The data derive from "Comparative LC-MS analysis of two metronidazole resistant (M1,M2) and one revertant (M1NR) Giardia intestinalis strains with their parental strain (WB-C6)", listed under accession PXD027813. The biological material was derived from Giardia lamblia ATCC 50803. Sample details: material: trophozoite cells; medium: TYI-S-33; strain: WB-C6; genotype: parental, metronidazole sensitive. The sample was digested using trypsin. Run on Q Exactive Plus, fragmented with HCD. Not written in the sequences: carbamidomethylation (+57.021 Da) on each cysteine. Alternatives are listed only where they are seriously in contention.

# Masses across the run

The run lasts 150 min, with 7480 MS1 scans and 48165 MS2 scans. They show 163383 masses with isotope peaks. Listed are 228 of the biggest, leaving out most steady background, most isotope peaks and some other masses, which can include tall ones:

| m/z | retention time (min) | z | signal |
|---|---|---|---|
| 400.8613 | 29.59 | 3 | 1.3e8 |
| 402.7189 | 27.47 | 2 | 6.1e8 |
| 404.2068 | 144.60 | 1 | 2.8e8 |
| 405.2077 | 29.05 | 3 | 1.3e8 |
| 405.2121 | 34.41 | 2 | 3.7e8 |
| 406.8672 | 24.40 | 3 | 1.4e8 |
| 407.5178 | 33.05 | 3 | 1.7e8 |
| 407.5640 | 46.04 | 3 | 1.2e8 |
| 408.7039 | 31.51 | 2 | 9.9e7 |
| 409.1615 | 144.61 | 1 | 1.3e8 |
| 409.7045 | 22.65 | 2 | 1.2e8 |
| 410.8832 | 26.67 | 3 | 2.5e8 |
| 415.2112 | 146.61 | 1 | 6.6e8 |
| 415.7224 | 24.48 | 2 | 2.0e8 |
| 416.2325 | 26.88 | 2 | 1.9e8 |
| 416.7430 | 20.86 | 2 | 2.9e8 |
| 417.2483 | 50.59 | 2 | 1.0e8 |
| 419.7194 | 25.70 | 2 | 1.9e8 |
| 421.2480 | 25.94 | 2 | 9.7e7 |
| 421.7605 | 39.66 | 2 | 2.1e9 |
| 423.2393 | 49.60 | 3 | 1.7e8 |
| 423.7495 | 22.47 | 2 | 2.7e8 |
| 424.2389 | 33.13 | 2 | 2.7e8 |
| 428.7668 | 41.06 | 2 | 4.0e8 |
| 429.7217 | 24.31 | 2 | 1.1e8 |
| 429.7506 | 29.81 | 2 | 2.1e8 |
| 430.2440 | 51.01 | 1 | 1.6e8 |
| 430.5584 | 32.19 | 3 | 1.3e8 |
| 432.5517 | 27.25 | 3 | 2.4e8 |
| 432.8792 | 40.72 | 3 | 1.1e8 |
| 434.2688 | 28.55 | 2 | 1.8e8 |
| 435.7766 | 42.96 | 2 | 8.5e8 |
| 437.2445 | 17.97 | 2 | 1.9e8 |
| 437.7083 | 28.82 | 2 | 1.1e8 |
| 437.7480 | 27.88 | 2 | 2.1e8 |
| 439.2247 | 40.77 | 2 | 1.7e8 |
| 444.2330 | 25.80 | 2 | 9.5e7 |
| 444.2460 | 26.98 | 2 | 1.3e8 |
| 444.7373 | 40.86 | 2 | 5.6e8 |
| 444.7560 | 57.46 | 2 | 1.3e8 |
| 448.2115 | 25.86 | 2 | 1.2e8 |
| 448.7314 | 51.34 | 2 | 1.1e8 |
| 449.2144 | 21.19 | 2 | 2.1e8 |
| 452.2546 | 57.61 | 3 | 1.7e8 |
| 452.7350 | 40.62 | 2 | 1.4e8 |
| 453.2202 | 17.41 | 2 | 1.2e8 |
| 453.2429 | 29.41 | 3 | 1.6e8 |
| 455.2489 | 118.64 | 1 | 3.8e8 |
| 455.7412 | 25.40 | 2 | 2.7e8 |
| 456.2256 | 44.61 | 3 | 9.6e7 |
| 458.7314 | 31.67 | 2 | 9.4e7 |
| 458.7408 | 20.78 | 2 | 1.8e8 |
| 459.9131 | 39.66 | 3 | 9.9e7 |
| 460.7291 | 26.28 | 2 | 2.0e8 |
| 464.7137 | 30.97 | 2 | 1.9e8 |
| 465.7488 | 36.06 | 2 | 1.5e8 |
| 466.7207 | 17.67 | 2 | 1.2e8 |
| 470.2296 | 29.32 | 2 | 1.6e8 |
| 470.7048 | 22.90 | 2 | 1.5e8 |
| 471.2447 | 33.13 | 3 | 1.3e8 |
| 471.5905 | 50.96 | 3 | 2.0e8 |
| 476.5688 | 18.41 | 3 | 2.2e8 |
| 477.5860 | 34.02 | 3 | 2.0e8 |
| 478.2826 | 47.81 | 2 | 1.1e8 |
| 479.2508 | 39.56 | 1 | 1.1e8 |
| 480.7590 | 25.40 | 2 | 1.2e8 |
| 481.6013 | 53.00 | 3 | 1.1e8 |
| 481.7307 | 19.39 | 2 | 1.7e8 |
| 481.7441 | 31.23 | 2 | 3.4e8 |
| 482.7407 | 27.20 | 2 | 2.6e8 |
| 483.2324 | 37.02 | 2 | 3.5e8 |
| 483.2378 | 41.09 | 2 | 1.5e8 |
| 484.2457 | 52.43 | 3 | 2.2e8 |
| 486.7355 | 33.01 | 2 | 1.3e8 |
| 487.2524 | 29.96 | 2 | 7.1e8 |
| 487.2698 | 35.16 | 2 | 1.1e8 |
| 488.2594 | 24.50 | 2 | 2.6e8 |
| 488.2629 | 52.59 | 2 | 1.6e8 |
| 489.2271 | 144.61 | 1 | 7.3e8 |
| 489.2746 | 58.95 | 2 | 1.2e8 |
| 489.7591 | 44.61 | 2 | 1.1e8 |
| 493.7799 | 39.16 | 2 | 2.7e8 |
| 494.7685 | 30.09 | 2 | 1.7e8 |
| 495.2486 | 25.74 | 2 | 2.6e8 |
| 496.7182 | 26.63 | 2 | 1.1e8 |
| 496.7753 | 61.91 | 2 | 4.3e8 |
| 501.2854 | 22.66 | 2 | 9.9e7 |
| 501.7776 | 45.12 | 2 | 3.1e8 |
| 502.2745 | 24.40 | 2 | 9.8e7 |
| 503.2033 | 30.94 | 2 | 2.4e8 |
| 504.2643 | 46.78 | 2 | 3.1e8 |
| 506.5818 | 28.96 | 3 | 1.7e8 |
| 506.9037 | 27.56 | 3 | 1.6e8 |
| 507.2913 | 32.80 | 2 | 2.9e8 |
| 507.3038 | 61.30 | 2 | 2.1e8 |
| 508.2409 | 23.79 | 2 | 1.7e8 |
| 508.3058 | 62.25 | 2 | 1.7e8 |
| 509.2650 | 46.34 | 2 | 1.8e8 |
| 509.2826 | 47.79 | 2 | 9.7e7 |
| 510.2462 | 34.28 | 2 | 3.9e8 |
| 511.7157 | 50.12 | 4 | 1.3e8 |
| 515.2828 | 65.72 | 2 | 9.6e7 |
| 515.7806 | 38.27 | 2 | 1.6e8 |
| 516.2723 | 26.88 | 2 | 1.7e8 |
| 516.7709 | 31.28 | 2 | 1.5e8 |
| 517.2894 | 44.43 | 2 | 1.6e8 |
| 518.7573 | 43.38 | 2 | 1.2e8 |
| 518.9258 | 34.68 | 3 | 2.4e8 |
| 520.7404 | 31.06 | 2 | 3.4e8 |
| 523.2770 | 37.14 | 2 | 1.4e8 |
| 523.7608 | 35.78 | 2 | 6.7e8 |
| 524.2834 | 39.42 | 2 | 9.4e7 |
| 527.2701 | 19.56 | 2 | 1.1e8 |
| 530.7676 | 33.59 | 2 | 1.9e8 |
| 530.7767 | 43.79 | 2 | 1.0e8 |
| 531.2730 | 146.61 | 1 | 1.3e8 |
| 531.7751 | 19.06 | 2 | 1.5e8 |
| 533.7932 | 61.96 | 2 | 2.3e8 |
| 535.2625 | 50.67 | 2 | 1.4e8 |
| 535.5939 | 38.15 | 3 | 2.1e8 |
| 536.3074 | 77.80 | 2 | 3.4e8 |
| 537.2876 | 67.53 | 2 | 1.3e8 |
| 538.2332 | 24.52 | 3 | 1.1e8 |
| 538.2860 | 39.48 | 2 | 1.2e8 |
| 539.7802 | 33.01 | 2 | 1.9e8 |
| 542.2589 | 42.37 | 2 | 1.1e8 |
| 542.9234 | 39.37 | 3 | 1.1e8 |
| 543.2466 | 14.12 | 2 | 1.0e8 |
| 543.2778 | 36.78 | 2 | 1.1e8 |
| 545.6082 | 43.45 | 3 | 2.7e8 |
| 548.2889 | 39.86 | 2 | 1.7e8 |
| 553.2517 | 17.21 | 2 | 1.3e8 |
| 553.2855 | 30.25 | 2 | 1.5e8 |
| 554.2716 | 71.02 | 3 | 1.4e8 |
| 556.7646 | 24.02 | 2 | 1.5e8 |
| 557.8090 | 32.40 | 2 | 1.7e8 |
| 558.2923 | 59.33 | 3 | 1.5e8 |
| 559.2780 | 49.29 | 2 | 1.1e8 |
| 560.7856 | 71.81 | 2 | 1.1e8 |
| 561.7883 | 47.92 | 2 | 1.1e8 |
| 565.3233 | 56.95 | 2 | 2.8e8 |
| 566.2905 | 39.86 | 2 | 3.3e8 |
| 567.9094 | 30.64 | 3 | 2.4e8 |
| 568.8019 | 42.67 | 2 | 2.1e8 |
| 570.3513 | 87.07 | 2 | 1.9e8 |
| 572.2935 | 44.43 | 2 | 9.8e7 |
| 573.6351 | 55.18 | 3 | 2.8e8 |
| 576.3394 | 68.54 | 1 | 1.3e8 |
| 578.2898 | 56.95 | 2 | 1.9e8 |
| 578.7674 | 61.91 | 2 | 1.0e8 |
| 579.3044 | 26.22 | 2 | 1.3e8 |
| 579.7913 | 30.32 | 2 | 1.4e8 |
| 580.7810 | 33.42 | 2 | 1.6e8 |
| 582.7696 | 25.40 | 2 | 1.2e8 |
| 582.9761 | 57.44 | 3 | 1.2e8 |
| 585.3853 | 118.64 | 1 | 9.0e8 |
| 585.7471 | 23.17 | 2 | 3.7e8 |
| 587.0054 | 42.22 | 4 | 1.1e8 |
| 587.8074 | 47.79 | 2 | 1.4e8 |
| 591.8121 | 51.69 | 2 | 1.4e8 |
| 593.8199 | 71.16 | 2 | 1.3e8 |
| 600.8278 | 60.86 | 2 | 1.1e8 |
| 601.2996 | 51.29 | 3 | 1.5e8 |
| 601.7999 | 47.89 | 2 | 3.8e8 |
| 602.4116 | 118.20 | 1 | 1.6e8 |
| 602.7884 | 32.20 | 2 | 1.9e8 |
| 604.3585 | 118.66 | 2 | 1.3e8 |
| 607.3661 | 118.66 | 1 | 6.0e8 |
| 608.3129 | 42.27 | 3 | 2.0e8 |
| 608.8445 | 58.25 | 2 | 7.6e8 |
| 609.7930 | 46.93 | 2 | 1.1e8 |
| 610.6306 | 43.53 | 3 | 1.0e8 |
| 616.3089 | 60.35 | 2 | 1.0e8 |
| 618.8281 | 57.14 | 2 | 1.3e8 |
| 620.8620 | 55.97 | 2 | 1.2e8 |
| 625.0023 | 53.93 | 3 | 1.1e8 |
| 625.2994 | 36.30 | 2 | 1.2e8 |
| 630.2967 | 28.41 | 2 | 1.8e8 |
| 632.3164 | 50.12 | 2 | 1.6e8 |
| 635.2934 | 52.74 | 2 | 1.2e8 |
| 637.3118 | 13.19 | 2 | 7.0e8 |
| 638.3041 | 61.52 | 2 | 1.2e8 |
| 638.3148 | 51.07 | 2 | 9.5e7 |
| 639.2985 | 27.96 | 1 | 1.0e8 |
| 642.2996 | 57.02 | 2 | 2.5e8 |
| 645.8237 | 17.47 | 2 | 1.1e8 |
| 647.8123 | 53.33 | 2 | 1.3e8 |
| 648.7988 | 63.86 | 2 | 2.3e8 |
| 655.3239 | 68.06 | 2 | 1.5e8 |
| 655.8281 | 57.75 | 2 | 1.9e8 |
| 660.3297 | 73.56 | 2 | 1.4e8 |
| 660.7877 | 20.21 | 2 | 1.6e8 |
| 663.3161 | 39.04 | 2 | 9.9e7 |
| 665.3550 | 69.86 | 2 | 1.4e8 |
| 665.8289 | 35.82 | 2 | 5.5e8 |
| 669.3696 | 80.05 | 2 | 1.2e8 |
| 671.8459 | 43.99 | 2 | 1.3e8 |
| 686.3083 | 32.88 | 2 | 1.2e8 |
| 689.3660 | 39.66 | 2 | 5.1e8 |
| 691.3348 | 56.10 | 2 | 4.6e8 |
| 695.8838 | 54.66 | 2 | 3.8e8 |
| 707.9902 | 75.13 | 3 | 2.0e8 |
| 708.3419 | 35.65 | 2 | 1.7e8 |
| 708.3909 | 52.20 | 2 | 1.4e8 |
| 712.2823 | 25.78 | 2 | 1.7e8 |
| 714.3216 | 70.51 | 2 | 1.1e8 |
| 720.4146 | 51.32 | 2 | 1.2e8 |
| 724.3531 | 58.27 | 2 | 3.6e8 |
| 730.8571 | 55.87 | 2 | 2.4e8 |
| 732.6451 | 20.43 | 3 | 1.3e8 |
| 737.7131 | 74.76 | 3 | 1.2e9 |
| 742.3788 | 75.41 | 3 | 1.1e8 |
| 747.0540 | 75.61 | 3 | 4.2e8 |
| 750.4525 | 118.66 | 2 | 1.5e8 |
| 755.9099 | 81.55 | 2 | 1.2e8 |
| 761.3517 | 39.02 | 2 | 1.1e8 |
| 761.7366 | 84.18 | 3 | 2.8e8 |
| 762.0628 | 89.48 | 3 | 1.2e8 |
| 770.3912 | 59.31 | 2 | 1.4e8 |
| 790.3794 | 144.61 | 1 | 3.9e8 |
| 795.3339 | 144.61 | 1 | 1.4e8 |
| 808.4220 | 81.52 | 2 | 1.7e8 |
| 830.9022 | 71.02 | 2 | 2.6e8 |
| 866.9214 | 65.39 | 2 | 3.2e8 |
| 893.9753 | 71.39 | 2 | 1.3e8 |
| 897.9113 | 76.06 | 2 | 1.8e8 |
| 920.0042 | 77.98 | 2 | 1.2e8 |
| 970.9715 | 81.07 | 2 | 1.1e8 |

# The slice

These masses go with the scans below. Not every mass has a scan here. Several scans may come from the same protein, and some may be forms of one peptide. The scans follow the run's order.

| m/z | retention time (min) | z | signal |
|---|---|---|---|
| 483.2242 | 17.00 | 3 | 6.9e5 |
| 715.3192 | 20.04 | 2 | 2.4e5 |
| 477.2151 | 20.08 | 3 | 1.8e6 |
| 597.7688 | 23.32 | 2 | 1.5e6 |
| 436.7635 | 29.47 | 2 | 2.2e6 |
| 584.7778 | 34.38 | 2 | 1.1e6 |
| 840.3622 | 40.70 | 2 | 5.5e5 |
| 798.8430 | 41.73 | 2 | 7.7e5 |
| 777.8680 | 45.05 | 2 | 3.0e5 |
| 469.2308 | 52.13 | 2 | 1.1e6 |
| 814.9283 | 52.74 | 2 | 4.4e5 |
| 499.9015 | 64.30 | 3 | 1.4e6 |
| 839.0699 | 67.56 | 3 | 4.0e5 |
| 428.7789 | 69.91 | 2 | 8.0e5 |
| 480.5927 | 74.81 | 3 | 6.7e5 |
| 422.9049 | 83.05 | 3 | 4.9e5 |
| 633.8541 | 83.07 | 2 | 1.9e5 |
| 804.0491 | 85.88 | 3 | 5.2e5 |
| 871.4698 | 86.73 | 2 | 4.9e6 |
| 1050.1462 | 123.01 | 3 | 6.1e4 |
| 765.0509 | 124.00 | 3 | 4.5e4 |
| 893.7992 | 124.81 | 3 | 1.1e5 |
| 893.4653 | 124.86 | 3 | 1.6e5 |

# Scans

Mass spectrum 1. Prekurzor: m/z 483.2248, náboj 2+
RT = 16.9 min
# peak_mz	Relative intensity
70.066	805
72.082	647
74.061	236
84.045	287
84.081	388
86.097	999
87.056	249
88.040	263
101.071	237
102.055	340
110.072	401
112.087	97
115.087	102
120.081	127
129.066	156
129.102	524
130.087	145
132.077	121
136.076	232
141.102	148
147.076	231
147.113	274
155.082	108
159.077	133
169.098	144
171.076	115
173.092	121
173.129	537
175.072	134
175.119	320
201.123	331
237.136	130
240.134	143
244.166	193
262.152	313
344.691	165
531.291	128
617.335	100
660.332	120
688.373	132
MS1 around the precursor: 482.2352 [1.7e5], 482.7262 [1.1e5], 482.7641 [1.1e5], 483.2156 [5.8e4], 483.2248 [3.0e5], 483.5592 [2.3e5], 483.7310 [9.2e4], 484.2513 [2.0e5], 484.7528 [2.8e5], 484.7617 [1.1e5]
Fragment ions: -
Matches: no confident match

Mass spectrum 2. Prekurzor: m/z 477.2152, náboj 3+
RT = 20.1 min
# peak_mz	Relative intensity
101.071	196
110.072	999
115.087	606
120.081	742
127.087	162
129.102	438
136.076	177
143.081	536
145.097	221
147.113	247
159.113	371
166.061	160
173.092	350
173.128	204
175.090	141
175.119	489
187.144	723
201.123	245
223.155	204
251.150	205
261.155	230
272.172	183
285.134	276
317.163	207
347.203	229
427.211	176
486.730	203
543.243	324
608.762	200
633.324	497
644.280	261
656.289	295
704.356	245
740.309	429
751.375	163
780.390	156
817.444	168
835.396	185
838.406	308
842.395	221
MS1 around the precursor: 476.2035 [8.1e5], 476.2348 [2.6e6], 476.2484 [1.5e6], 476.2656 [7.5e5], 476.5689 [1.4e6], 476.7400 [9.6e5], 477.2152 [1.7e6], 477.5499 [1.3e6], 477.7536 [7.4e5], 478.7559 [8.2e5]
Fragment ions: 101.07 is Q immonium, 110.07 is H immonium, 115.09 is a2, 143.08 is b2, 175.12 is y1, 272.17 is y2, 285.13 is y4++, 543.24 is y9++, 608.76 is y10++, 644.28 is y11++, 656.29 is y5, 842.40 is y7
Matches: {"AAAMDQSVSHCPR": "99%"}
Source protein: Sir2 family protein (GL50803_0010708, A8BD53)

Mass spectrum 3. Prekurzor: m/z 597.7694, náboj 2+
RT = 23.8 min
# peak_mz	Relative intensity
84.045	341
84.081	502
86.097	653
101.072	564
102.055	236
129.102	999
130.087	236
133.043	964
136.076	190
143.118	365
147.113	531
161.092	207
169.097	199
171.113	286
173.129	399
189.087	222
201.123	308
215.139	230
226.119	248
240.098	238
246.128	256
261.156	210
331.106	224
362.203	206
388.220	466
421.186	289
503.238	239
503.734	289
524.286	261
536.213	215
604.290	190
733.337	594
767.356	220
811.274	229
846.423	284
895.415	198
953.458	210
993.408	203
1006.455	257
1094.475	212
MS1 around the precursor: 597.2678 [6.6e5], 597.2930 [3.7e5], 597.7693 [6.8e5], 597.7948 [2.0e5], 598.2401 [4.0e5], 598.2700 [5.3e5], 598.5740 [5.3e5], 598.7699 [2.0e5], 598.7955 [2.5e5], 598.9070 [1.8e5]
Fragment ions: 84.05 is E-H2O immonium, 84.08 is K-NH3 immonium, 86.10 is L/I immonium, 102.06 is E immonium, 129.10 is y1-H2O, 130.09 is y1-NH3, 133.04 is C(cam) immonium, 147.11 is y1, 161.09 is a2, 189.09 is b2, 331.11 is b3-H2O, 388.22 is y4, 503.73 is y9++, 733.34 is y7, 846.42 is y8, 1006.46 is y9
Matches: {"STCLTDEPSGK": "99%"}
Source protein: Sir2 family protein (GL50803_0010708, A8BD53)

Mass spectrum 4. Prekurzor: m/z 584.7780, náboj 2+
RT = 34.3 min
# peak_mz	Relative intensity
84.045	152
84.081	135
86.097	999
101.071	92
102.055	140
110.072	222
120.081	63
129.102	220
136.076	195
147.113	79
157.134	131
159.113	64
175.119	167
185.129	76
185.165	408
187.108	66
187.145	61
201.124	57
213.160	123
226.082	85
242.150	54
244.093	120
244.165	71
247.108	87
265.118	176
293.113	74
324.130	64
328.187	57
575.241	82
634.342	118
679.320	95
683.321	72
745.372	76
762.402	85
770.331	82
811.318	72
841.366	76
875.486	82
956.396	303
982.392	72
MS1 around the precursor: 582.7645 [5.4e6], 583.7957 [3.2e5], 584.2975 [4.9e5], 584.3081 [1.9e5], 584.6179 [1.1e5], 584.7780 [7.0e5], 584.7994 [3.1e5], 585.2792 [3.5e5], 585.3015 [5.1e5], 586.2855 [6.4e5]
Fragment ions: 84.05 is E-H2O immonium, 86.10 is L/I immonium, 102.06 is E immonium, 136.08 is Y immonium, 175.12 is y1, 185.17 is a2, 213.16 is b2, 247.11 is internal TY-H2O, 265.12 is internal TY, 328.19 is b3, 770.33 is y6, 841.37 is y7, 956.40 is y8
Matches: {"LVDASETYDR": "90%"}
Source protein: Uncharacterized protein (GL50803_0016973, A8B817)

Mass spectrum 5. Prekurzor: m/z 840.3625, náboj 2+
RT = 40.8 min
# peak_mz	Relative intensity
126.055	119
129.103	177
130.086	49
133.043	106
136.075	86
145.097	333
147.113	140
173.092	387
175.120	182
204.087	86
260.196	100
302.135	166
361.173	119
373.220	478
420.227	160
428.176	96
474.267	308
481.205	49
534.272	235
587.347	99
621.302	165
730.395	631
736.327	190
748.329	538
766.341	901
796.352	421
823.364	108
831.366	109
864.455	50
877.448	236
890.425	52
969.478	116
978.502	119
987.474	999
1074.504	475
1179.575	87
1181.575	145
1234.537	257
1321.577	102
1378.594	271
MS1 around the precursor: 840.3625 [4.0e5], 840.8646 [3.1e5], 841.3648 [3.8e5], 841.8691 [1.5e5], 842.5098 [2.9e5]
Fragment ions: 129.10 is y1-H2O, 130.09 is y1-NH3, 133.04 is C(cam) immonium, 145.10 is a2, 147.11 is y1, 173.09 is b2, 260.20 is y2, 302.14 is b3, 420.23 is y3, 428.18 is b5-H2O, 534.27 is y4, 730.40 is y6, 831.37 is precursor-H2O++, 890.43 is y7, 987.47 is y8, 1074.50 is y9, 1234.54 is y10, 1321.58 is y11, 1378.59 is y12
Matches: {"TAEGSCSPCPVNCLK": "99%"}
Source protein: High cysteine membrane protein Group 2 (GL50803_009620, A8BAR1)

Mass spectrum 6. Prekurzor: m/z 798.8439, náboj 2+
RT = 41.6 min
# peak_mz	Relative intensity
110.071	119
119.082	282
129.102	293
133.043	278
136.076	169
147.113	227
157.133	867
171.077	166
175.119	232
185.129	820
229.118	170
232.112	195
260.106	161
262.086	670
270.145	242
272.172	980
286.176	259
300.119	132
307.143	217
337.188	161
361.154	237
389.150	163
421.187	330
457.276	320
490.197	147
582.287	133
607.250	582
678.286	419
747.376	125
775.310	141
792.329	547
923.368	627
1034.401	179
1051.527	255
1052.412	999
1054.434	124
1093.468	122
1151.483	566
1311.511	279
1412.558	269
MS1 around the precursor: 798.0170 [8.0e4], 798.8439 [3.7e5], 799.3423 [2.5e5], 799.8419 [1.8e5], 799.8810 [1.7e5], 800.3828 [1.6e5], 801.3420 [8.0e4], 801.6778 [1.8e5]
Fragment ions: 129.10 is y1-H2O, 133.04 is C(cam) immonium, 147.11 is y1, 157.13 is a2, 185.13 is b2, 229.12 is internal VE, 232.11 is internal CV-CO, 260.11 is internal CV, 262.09 is internal TC, 286.18 is b3, 307.14 is y2, 361.15 is internal TCV, 389.15 is internal CVE, 421.19 is y3, 490.20 is internal TCVE, 607.25 is y5, 678.29 is y6, 775.31 is y7-NH3, 792.33 is y7, 923.37 is y8, 1034.40 is y9-H2O, 1052.41 is y9, 1151.48 is y10, 1311.51 is y11, 1412.56 is y12
Matches: {"AITCVEMNAGENCK": "99%"}
Source protein: Mob1-like protein (GL50803_0011044, A8B2T9)

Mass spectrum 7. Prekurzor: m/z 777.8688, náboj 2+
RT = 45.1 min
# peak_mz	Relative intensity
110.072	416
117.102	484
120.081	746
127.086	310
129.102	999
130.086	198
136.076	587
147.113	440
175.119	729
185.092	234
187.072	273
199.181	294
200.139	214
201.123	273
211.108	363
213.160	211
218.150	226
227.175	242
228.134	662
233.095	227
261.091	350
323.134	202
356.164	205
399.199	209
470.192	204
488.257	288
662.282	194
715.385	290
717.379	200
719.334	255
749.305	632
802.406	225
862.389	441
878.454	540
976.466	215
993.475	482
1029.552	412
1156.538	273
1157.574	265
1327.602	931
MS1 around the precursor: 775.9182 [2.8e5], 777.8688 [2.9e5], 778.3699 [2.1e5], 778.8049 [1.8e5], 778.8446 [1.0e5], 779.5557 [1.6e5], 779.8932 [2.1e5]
Fragment ions: 136.08 is Y immonium, 175.12 is y1, 200.14 is a2, 211.11 is b2-NH3, 228.13 is b2, 399.20 is b4, 488.26 is y4, 715.39 is y6, 719.33 is y12-H2O++, 878.45 is y7, 993.48 is y8, 1156.54 is y9, 1327.60 is y11
Matches: {"VQGNYDYNIQNAR": "99%"}
Source protein: Myotubularin-like protein (GL50803_0013875, A8BR06)

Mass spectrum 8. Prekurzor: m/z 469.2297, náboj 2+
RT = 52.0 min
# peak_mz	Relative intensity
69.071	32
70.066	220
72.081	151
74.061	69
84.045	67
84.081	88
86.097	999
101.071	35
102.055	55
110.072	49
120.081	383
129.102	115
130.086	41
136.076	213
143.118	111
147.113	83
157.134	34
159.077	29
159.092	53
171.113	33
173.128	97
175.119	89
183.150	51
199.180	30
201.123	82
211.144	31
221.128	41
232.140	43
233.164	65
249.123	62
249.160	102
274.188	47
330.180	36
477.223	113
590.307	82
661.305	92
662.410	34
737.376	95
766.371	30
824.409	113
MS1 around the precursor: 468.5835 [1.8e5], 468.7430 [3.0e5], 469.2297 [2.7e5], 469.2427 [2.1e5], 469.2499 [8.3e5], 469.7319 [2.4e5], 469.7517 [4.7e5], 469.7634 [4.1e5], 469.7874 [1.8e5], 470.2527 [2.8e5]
Fragment ions: 84.05 is Q-NH3 immonium, 86.10 is L/I immonium, 101.07 is Q immonium, 136.08 is Y immonium, 159.09 is W immonium, 175.12 is y1, 232.14 is y2, 249.16 is a2, 661.31 is y5
Matches: {"YLWQDGR": "90%"}
Source protein: Mob1-like protein (GL50803_0011044, A8B2T9)

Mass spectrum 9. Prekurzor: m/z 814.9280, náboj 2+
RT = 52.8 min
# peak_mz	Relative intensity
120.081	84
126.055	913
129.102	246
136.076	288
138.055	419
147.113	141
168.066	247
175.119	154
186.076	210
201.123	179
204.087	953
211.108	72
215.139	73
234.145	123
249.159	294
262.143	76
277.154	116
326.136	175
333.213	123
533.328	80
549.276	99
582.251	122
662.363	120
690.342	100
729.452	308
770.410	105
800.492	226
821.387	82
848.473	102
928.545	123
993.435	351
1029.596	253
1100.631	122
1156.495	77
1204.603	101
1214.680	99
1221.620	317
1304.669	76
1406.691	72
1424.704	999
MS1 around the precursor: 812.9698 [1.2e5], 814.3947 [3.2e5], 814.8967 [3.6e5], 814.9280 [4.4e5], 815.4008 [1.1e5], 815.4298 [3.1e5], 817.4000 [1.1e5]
Fragment ions: 129.10 is y1-H2O, 147.11 is y1, 201.12 is a2, 211.11 is b2-H2O, 234.15 is y2, 326.14 is b3-H2O, 333.21 is y3, 533.33 is y5, 582.25 is b6-H2O, 729.45 is y7, 800.49 is y8, 928.55 is y9, 1029.60 is y10, 1100.63 is y11, 1214.68 is y12
Matches: {"EVDANATQAPVSIVSK": "99%"}
Source protein: Ribonuclease (GL50803_009155, A8B9X2)

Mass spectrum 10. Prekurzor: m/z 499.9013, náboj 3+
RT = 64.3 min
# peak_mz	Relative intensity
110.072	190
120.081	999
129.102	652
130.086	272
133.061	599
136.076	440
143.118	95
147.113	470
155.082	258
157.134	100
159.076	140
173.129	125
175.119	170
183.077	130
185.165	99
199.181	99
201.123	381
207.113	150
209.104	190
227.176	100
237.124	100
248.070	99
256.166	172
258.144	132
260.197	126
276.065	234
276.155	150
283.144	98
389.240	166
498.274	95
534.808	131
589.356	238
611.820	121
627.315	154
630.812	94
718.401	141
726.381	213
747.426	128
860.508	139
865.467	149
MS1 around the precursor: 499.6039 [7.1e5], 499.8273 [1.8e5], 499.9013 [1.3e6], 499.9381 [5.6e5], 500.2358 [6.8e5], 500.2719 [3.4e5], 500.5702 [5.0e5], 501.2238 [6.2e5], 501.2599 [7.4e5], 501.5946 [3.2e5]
Fragment ions: 120.08 is F immonium, 129.10 is y1-H2O, 130.09 is y1-NH3, 147.11 is y1, 248.07 is a2, 258.14 is y2-H2O, 276.07 is b2, 276.16 is y2, 389.24 is y3, 589.36 is y5, 611.82 is y10++, 718.40 is y6, 865.47 is y7
Matches: {"DCDNKFESLLEK": "99%"}
Source protein: Sir2 family protein (GL50803_0010708, A8BD53)

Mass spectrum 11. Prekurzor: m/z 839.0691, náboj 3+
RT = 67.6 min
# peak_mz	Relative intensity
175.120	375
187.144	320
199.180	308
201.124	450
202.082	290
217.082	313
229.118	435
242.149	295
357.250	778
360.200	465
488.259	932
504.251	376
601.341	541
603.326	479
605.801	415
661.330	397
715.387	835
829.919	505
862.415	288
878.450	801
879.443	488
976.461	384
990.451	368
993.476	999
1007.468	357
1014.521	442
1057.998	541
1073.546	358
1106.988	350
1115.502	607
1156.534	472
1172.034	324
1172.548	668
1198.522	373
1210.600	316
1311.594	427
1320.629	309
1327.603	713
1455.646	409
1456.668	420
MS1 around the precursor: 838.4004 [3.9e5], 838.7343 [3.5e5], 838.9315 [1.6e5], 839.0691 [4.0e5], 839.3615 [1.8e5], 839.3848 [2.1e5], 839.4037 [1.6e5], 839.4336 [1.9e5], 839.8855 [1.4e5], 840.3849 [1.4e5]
Fragment ions: 175.12 is y1, 201.12 is internal LD-CO, 217.08 is internal DT, 229.12 is internal LD, 242.15 is internal IQ, 360.20 is y3, 488.26 is y4, 601.34 is y5, 715.39 is y6, 878.45 is y7, 976.46 is y8-NH3, 993.48 is y8, 1007.47 is y17++, 1058.00 is y18++, 1106.99 is y19-NH3++, 1115.50 is y19++, 1156.53 is y9, 1172.03 is y20++, 1327.60 is y11, 1455.65 is y12
Matches: {"GILDTSEDKVQGNYDYNIQNAR isolated at M+2": "99%"}
Source protein: Myotubularin-like protein (GL50803_0013875, A8BR06)

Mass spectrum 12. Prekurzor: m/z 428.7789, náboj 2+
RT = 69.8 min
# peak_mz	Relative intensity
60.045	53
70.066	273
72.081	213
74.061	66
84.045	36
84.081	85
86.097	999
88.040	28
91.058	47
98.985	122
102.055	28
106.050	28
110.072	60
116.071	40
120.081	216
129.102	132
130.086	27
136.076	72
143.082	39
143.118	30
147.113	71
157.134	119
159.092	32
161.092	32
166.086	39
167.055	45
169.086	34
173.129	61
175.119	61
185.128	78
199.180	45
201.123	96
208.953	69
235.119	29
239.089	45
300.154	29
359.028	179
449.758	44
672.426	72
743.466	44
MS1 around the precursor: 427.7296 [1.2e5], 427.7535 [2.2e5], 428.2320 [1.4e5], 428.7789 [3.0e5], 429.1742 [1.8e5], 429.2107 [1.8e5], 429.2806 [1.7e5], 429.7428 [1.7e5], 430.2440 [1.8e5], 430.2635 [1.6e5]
Fragment ions: 84.08 is K-NH3 immonium, 86.10 is L/I immonium, 88.04 is D immonium, 129.10 is y1-H2O, 130.09 is y1-NH3, 147.11 is y1, 157.13 is a2, 185.13 is b2, 300.15 is internal ALD, 672.43 is y6, 743.47 is y7
Matches: {"IAALDILK": "45%", "another sequence or form": "55%"}
Source protein: Uncharacterized protein (GL50803_0013988, A8B491), if the peptide is right

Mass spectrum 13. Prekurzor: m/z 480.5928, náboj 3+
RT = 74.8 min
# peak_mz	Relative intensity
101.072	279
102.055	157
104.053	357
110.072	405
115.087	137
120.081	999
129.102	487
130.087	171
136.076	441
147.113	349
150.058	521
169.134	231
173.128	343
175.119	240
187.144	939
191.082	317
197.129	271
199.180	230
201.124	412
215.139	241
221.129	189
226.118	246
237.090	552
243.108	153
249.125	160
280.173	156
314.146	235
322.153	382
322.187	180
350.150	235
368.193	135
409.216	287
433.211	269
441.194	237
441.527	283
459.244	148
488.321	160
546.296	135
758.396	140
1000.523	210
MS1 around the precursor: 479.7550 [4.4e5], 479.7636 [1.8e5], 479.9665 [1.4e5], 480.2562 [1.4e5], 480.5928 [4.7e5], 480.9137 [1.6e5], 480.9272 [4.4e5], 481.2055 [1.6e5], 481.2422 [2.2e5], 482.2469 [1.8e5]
Fragment ions: 101.07 is Q immonium, 102.06 is E immonium, 110.07 is H immonium, 120.08 is F immonium, 175.12 is y1, 187.14 is a2, 197.13 is b2-H2O, 215.14 is b2, 322.19 is y2, 409.22 is y10+++, 459.24 is y3, 758.40 is y6, 1000.52 is y8
Matches: {"TLPQELDALHFR": "90%"}
Source protein: Sir2 family protein (GL50803_0010708, A8BD53)

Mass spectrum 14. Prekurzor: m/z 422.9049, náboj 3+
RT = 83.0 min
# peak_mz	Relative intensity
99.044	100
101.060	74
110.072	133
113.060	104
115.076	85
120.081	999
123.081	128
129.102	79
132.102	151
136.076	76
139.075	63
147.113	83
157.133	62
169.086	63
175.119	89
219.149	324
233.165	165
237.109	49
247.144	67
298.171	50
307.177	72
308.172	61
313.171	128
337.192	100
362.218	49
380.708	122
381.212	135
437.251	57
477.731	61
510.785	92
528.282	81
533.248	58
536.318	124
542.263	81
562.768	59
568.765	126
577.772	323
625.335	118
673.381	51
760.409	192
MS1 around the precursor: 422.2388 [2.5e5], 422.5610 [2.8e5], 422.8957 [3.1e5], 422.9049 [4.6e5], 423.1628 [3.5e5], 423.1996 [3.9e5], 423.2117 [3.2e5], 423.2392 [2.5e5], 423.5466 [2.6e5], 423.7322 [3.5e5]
Fragment ions: 110.07 is H immonium, 120.08 is F immonium, 175.12 is y1, 219.15 is a2, 247.14 is b2, 337.19 is y5++, 380.71 is y6++, 437.25 is y7++, 510.79 is y8++, 536.32 is y4, 673.38 is y5, 760.41 is y6
Matches: {"FVFLSHFLTR": "99%"}
Source protein: Uncharacterized protein (GL50803_0010422, A8BM93)
Apparently also in the isolation window: GLHFSVPFSFK [z=3] - 147.11 is y1, 308.17 is b3, 381.21 is y3, 528.28 is y4, 625.34 is y5

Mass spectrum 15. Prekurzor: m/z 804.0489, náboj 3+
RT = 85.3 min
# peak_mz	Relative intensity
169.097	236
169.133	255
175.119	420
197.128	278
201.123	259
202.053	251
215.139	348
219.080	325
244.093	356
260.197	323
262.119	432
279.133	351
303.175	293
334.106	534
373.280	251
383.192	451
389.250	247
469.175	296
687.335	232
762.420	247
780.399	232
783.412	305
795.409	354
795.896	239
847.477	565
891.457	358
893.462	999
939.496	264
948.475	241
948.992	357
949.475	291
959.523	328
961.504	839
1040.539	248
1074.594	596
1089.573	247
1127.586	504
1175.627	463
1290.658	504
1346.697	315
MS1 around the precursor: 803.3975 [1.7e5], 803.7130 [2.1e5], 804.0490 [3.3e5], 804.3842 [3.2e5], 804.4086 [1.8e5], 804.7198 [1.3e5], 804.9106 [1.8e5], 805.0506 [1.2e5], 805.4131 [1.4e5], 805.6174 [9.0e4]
Fragment ions: 175.12 is y1, 389.25 is y3, 687.34 is y12++, 762.42 is y6, 891.46 is y7
Matches: {"ALYEDVQSEPAANEEEMLLTR isolated at M+2": "85%", "another sequence or form": "15%"}
Source protein: Uncharacterized protein (GL50803_0013988, A8B491)

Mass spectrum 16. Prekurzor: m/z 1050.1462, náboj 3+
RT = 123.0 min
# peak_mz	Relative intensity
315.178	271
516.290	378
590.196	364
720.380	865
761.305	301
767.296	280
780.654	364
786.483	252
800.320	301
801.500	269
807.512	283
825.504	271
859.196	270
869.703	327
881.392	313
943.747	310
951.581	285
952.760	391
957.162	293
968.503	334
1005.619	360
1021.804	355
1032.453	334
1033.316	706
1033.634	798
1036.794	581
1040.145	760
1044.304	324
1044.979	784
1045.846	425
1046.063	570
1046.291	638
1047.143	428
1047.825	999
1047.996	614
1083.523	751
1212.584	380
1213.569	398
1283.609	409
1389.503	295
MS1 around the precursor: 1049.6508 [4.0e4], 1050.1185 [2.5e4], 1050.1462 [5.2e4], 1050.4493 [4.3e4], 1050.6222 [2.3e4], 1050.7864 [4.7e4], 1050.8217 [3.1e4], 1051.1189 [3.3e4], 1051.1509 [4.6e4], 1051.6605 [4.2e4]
Fragment ions: -
Matches: not identified

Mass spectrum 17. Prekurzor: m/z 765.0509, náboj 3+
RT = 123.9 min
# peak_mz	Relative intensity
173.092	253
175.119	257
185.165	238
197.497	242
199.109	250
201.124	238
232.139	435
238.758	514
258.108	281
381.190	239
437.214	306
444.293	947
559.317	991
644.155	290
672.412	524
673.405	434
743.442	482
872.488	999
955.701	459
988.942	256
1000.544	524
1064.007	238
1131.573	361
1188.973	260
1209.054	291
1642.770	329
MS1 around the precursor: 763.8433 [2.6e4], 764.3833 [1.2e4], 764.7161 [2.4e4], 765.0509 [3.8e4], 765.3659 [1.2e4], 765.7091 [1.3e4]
Fragment ions: 173.09 is b2, 175.12 is y1, 232.14 is y2, 258.11 is internal EQ, 444.29 is y4, 559.32 is y5, 672.41 is y6, 743.44 is y7, 872.49 is y8, 1000.54 is y9, 1131.57 is y10
Matches: {"TAADVFANEQLMQEALDLVGR isolated at M+2": "99%"}
Source protein: Sir2 family protein (GL50803_0010708, A8BD53)

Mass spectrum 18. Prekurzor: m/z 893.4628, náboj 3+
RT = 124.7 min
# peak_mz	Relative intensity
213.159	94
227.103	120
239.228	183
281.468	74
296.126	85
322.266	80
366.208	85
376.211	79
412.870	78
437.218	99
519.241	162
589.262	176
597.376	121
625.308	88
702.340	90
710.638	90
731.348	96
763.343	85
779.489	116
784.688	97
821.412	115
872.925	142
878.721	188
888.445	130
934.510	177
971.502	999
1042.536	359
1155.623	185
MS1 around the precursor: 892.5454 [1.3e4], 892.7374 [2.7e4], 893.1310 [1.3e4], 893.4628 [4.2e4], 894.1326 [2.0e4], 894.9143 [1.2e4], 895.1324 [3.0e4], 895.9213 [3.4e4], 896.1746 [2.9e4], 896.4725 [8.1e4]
Fragment ions: 213.16 is b2, 227.10 is internal PE, 519.24 is y5, 589.26 is internal PSEFQ, 702.34 is internal PSEFQL, 821.41 is b7, 934.51 is b8, 971.50 is y9, 1042.54 is y10, 1155.62 is y11
Matches: {"IVFFGEQLPSEFQLAPEIIGDAEK isolated at M+1": "85%", "another sequence or form": "15%"}
Source protein: Sir2 family protein (GL50803_0010708, A8BD53)

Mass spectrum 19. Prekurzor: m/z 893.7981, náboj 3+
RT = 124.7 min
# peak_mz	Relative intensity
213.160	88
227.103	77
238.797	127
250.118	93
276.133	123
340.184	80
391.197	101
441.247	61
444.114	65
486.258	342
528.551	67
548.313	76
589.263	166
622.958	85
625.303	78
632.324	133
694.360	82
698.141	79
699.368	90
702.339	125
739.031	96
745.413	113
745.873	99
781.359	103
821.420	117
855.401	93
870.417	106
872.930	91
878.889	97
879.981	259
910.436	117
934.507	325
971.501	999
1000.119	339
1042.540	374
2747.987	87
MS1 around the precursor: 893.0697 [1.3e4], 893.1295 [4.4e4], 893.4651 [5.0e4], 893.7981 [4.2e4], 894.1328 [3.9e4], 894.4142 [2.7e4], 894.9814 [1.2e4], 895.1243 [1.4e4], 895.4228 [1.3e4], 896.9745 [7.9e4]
Fragment ions: 213.16 is b2, 227.10 is internal PE, 276.13 is internal FQ, 486.26 is y9++, 589.26 is internal PSEFQ, 632.32 is y6, 745.41 is y7, 821.42 is b7, 934.51 is b8, 971.50 is y9, 1042.54 is y10
Matches: {"IVFFGEQLPSEFQLAPEIIGDAEK isolated at M+2": "90%"}
Source protein: Sir2 family protein (GL50803_0010708, A8BD53)

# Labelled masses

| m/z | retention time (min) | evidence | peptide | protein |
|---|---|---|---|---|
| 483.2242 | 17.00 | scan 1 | unassigned | - |
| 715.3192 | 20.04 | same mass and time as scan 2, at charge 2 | AAAMDQSVSHCPR | Sir2 family protein (A8BD53) |
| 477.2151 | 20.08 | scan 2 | AAAMDQSVSHCPR | Sir2 family protein (A8BD53) |
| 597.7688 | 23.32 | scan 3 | STCLTDEPSGK | Sir2 family protein (A8BD53) |
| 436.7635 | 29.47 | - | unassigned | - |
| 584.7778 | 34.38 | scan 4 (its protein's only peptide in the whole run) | LVDASETYDR | Uncharacterized protein (A8B817) (rests on one peptide) |
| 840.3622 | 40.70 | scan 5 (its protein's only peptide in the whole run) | TAEGSCSPCPVNCLK | High cysteine membrane protein Group 2 (A8BAR1) (rests on one peptide) |
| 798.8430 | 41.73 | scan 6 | AITCVEMNAGENCK | Mob1-like protein (A8B2T9) |
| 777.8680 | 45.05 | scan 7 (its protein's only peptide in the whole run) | VQGNYDYNIQNAR | Myotubularin-like protein (A8BR06) (rests on one peptide) |
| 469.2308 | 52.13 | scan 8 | YLWQDGR | Mob1-like protein (A8B2T9) |
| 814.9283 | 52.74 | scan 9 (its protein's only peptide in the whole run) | EVDANATQAPVSIVSK | Ribonuclease (A8B9X2) (rests on one peptide) |
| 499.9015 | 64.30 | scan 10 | DCDNKFESLLEK | Sir2 family protein (A8BD53) |
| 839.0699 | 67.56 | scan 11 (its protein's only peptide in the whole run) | GILDTSEDKVQGNYDYNIQNAR isolated at M+2 | Myotubularin-like protein (A8BR06) (rests on one peptide) |
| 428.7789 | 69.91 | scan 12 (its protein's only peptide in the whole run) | IAALDILK (only a guess) | Uncharacterized protein (A8B491), if the peptide is right (rests on one peptide) |
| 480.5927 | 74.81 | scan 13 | TLPQELDALHFR | Sir2 family protein (A8BD53) |
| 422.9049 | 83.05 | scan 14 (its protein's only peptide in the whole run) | FVFLSHFLTR | Uncharacterized protein (A8BM93) (rests on one peptide) |
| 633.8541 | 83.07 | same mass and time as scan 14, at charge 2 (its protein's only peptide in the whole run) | FVFLSHFLTR | Uncharacterized protein (A8BM93) (rests on one peptide) |
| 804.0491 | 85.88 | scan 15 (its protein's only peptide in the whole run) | ALYEDVQSEPAANEEEMLLTR isolated at M+2 | Uncharacterized protein (A8B491) (rests on one peptide) |
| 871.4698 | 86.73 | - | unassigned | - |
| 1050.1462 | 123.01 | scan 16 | unassigned | - |
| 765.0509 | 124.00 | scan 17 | TAADVFANEQLMQEALDLVGR isolated at M+2 | Sir2 family protein (A8BD53) |
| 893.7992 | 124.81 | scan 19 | IVFFGEQLPSEFQLAPEIIGDAEK isolated at M+2 | Sir2 family protein (A8BD53) |
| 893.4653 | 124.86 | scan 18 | IVFFGEQLPSEFQLAPEIIGDAEK isolated at M+1 | Sir2 family protein (A8BD53) |

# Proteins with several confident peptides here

- Scans 2, 3, 10, 13, 17, 18 and 19: 6 peptides of Sir2 family protein (GL50803_0010708, A8BD53). These scans cover residues 162-174, 183-206, 261-281, 315-326, 572-583 and 670-680 of its 680 residues.
- Scans 6 and 8: 2 peptides of Mob1-like protein (GL50803_0011044, A8B2T9). These scans cover residues 81-101 of its 211 residues.
- Scans 7 and 11: 2 peptides of Myotubularin-like protein (GL50803_0013875, A8BR06). These scans cover residues 627-648 of its 1025 residues.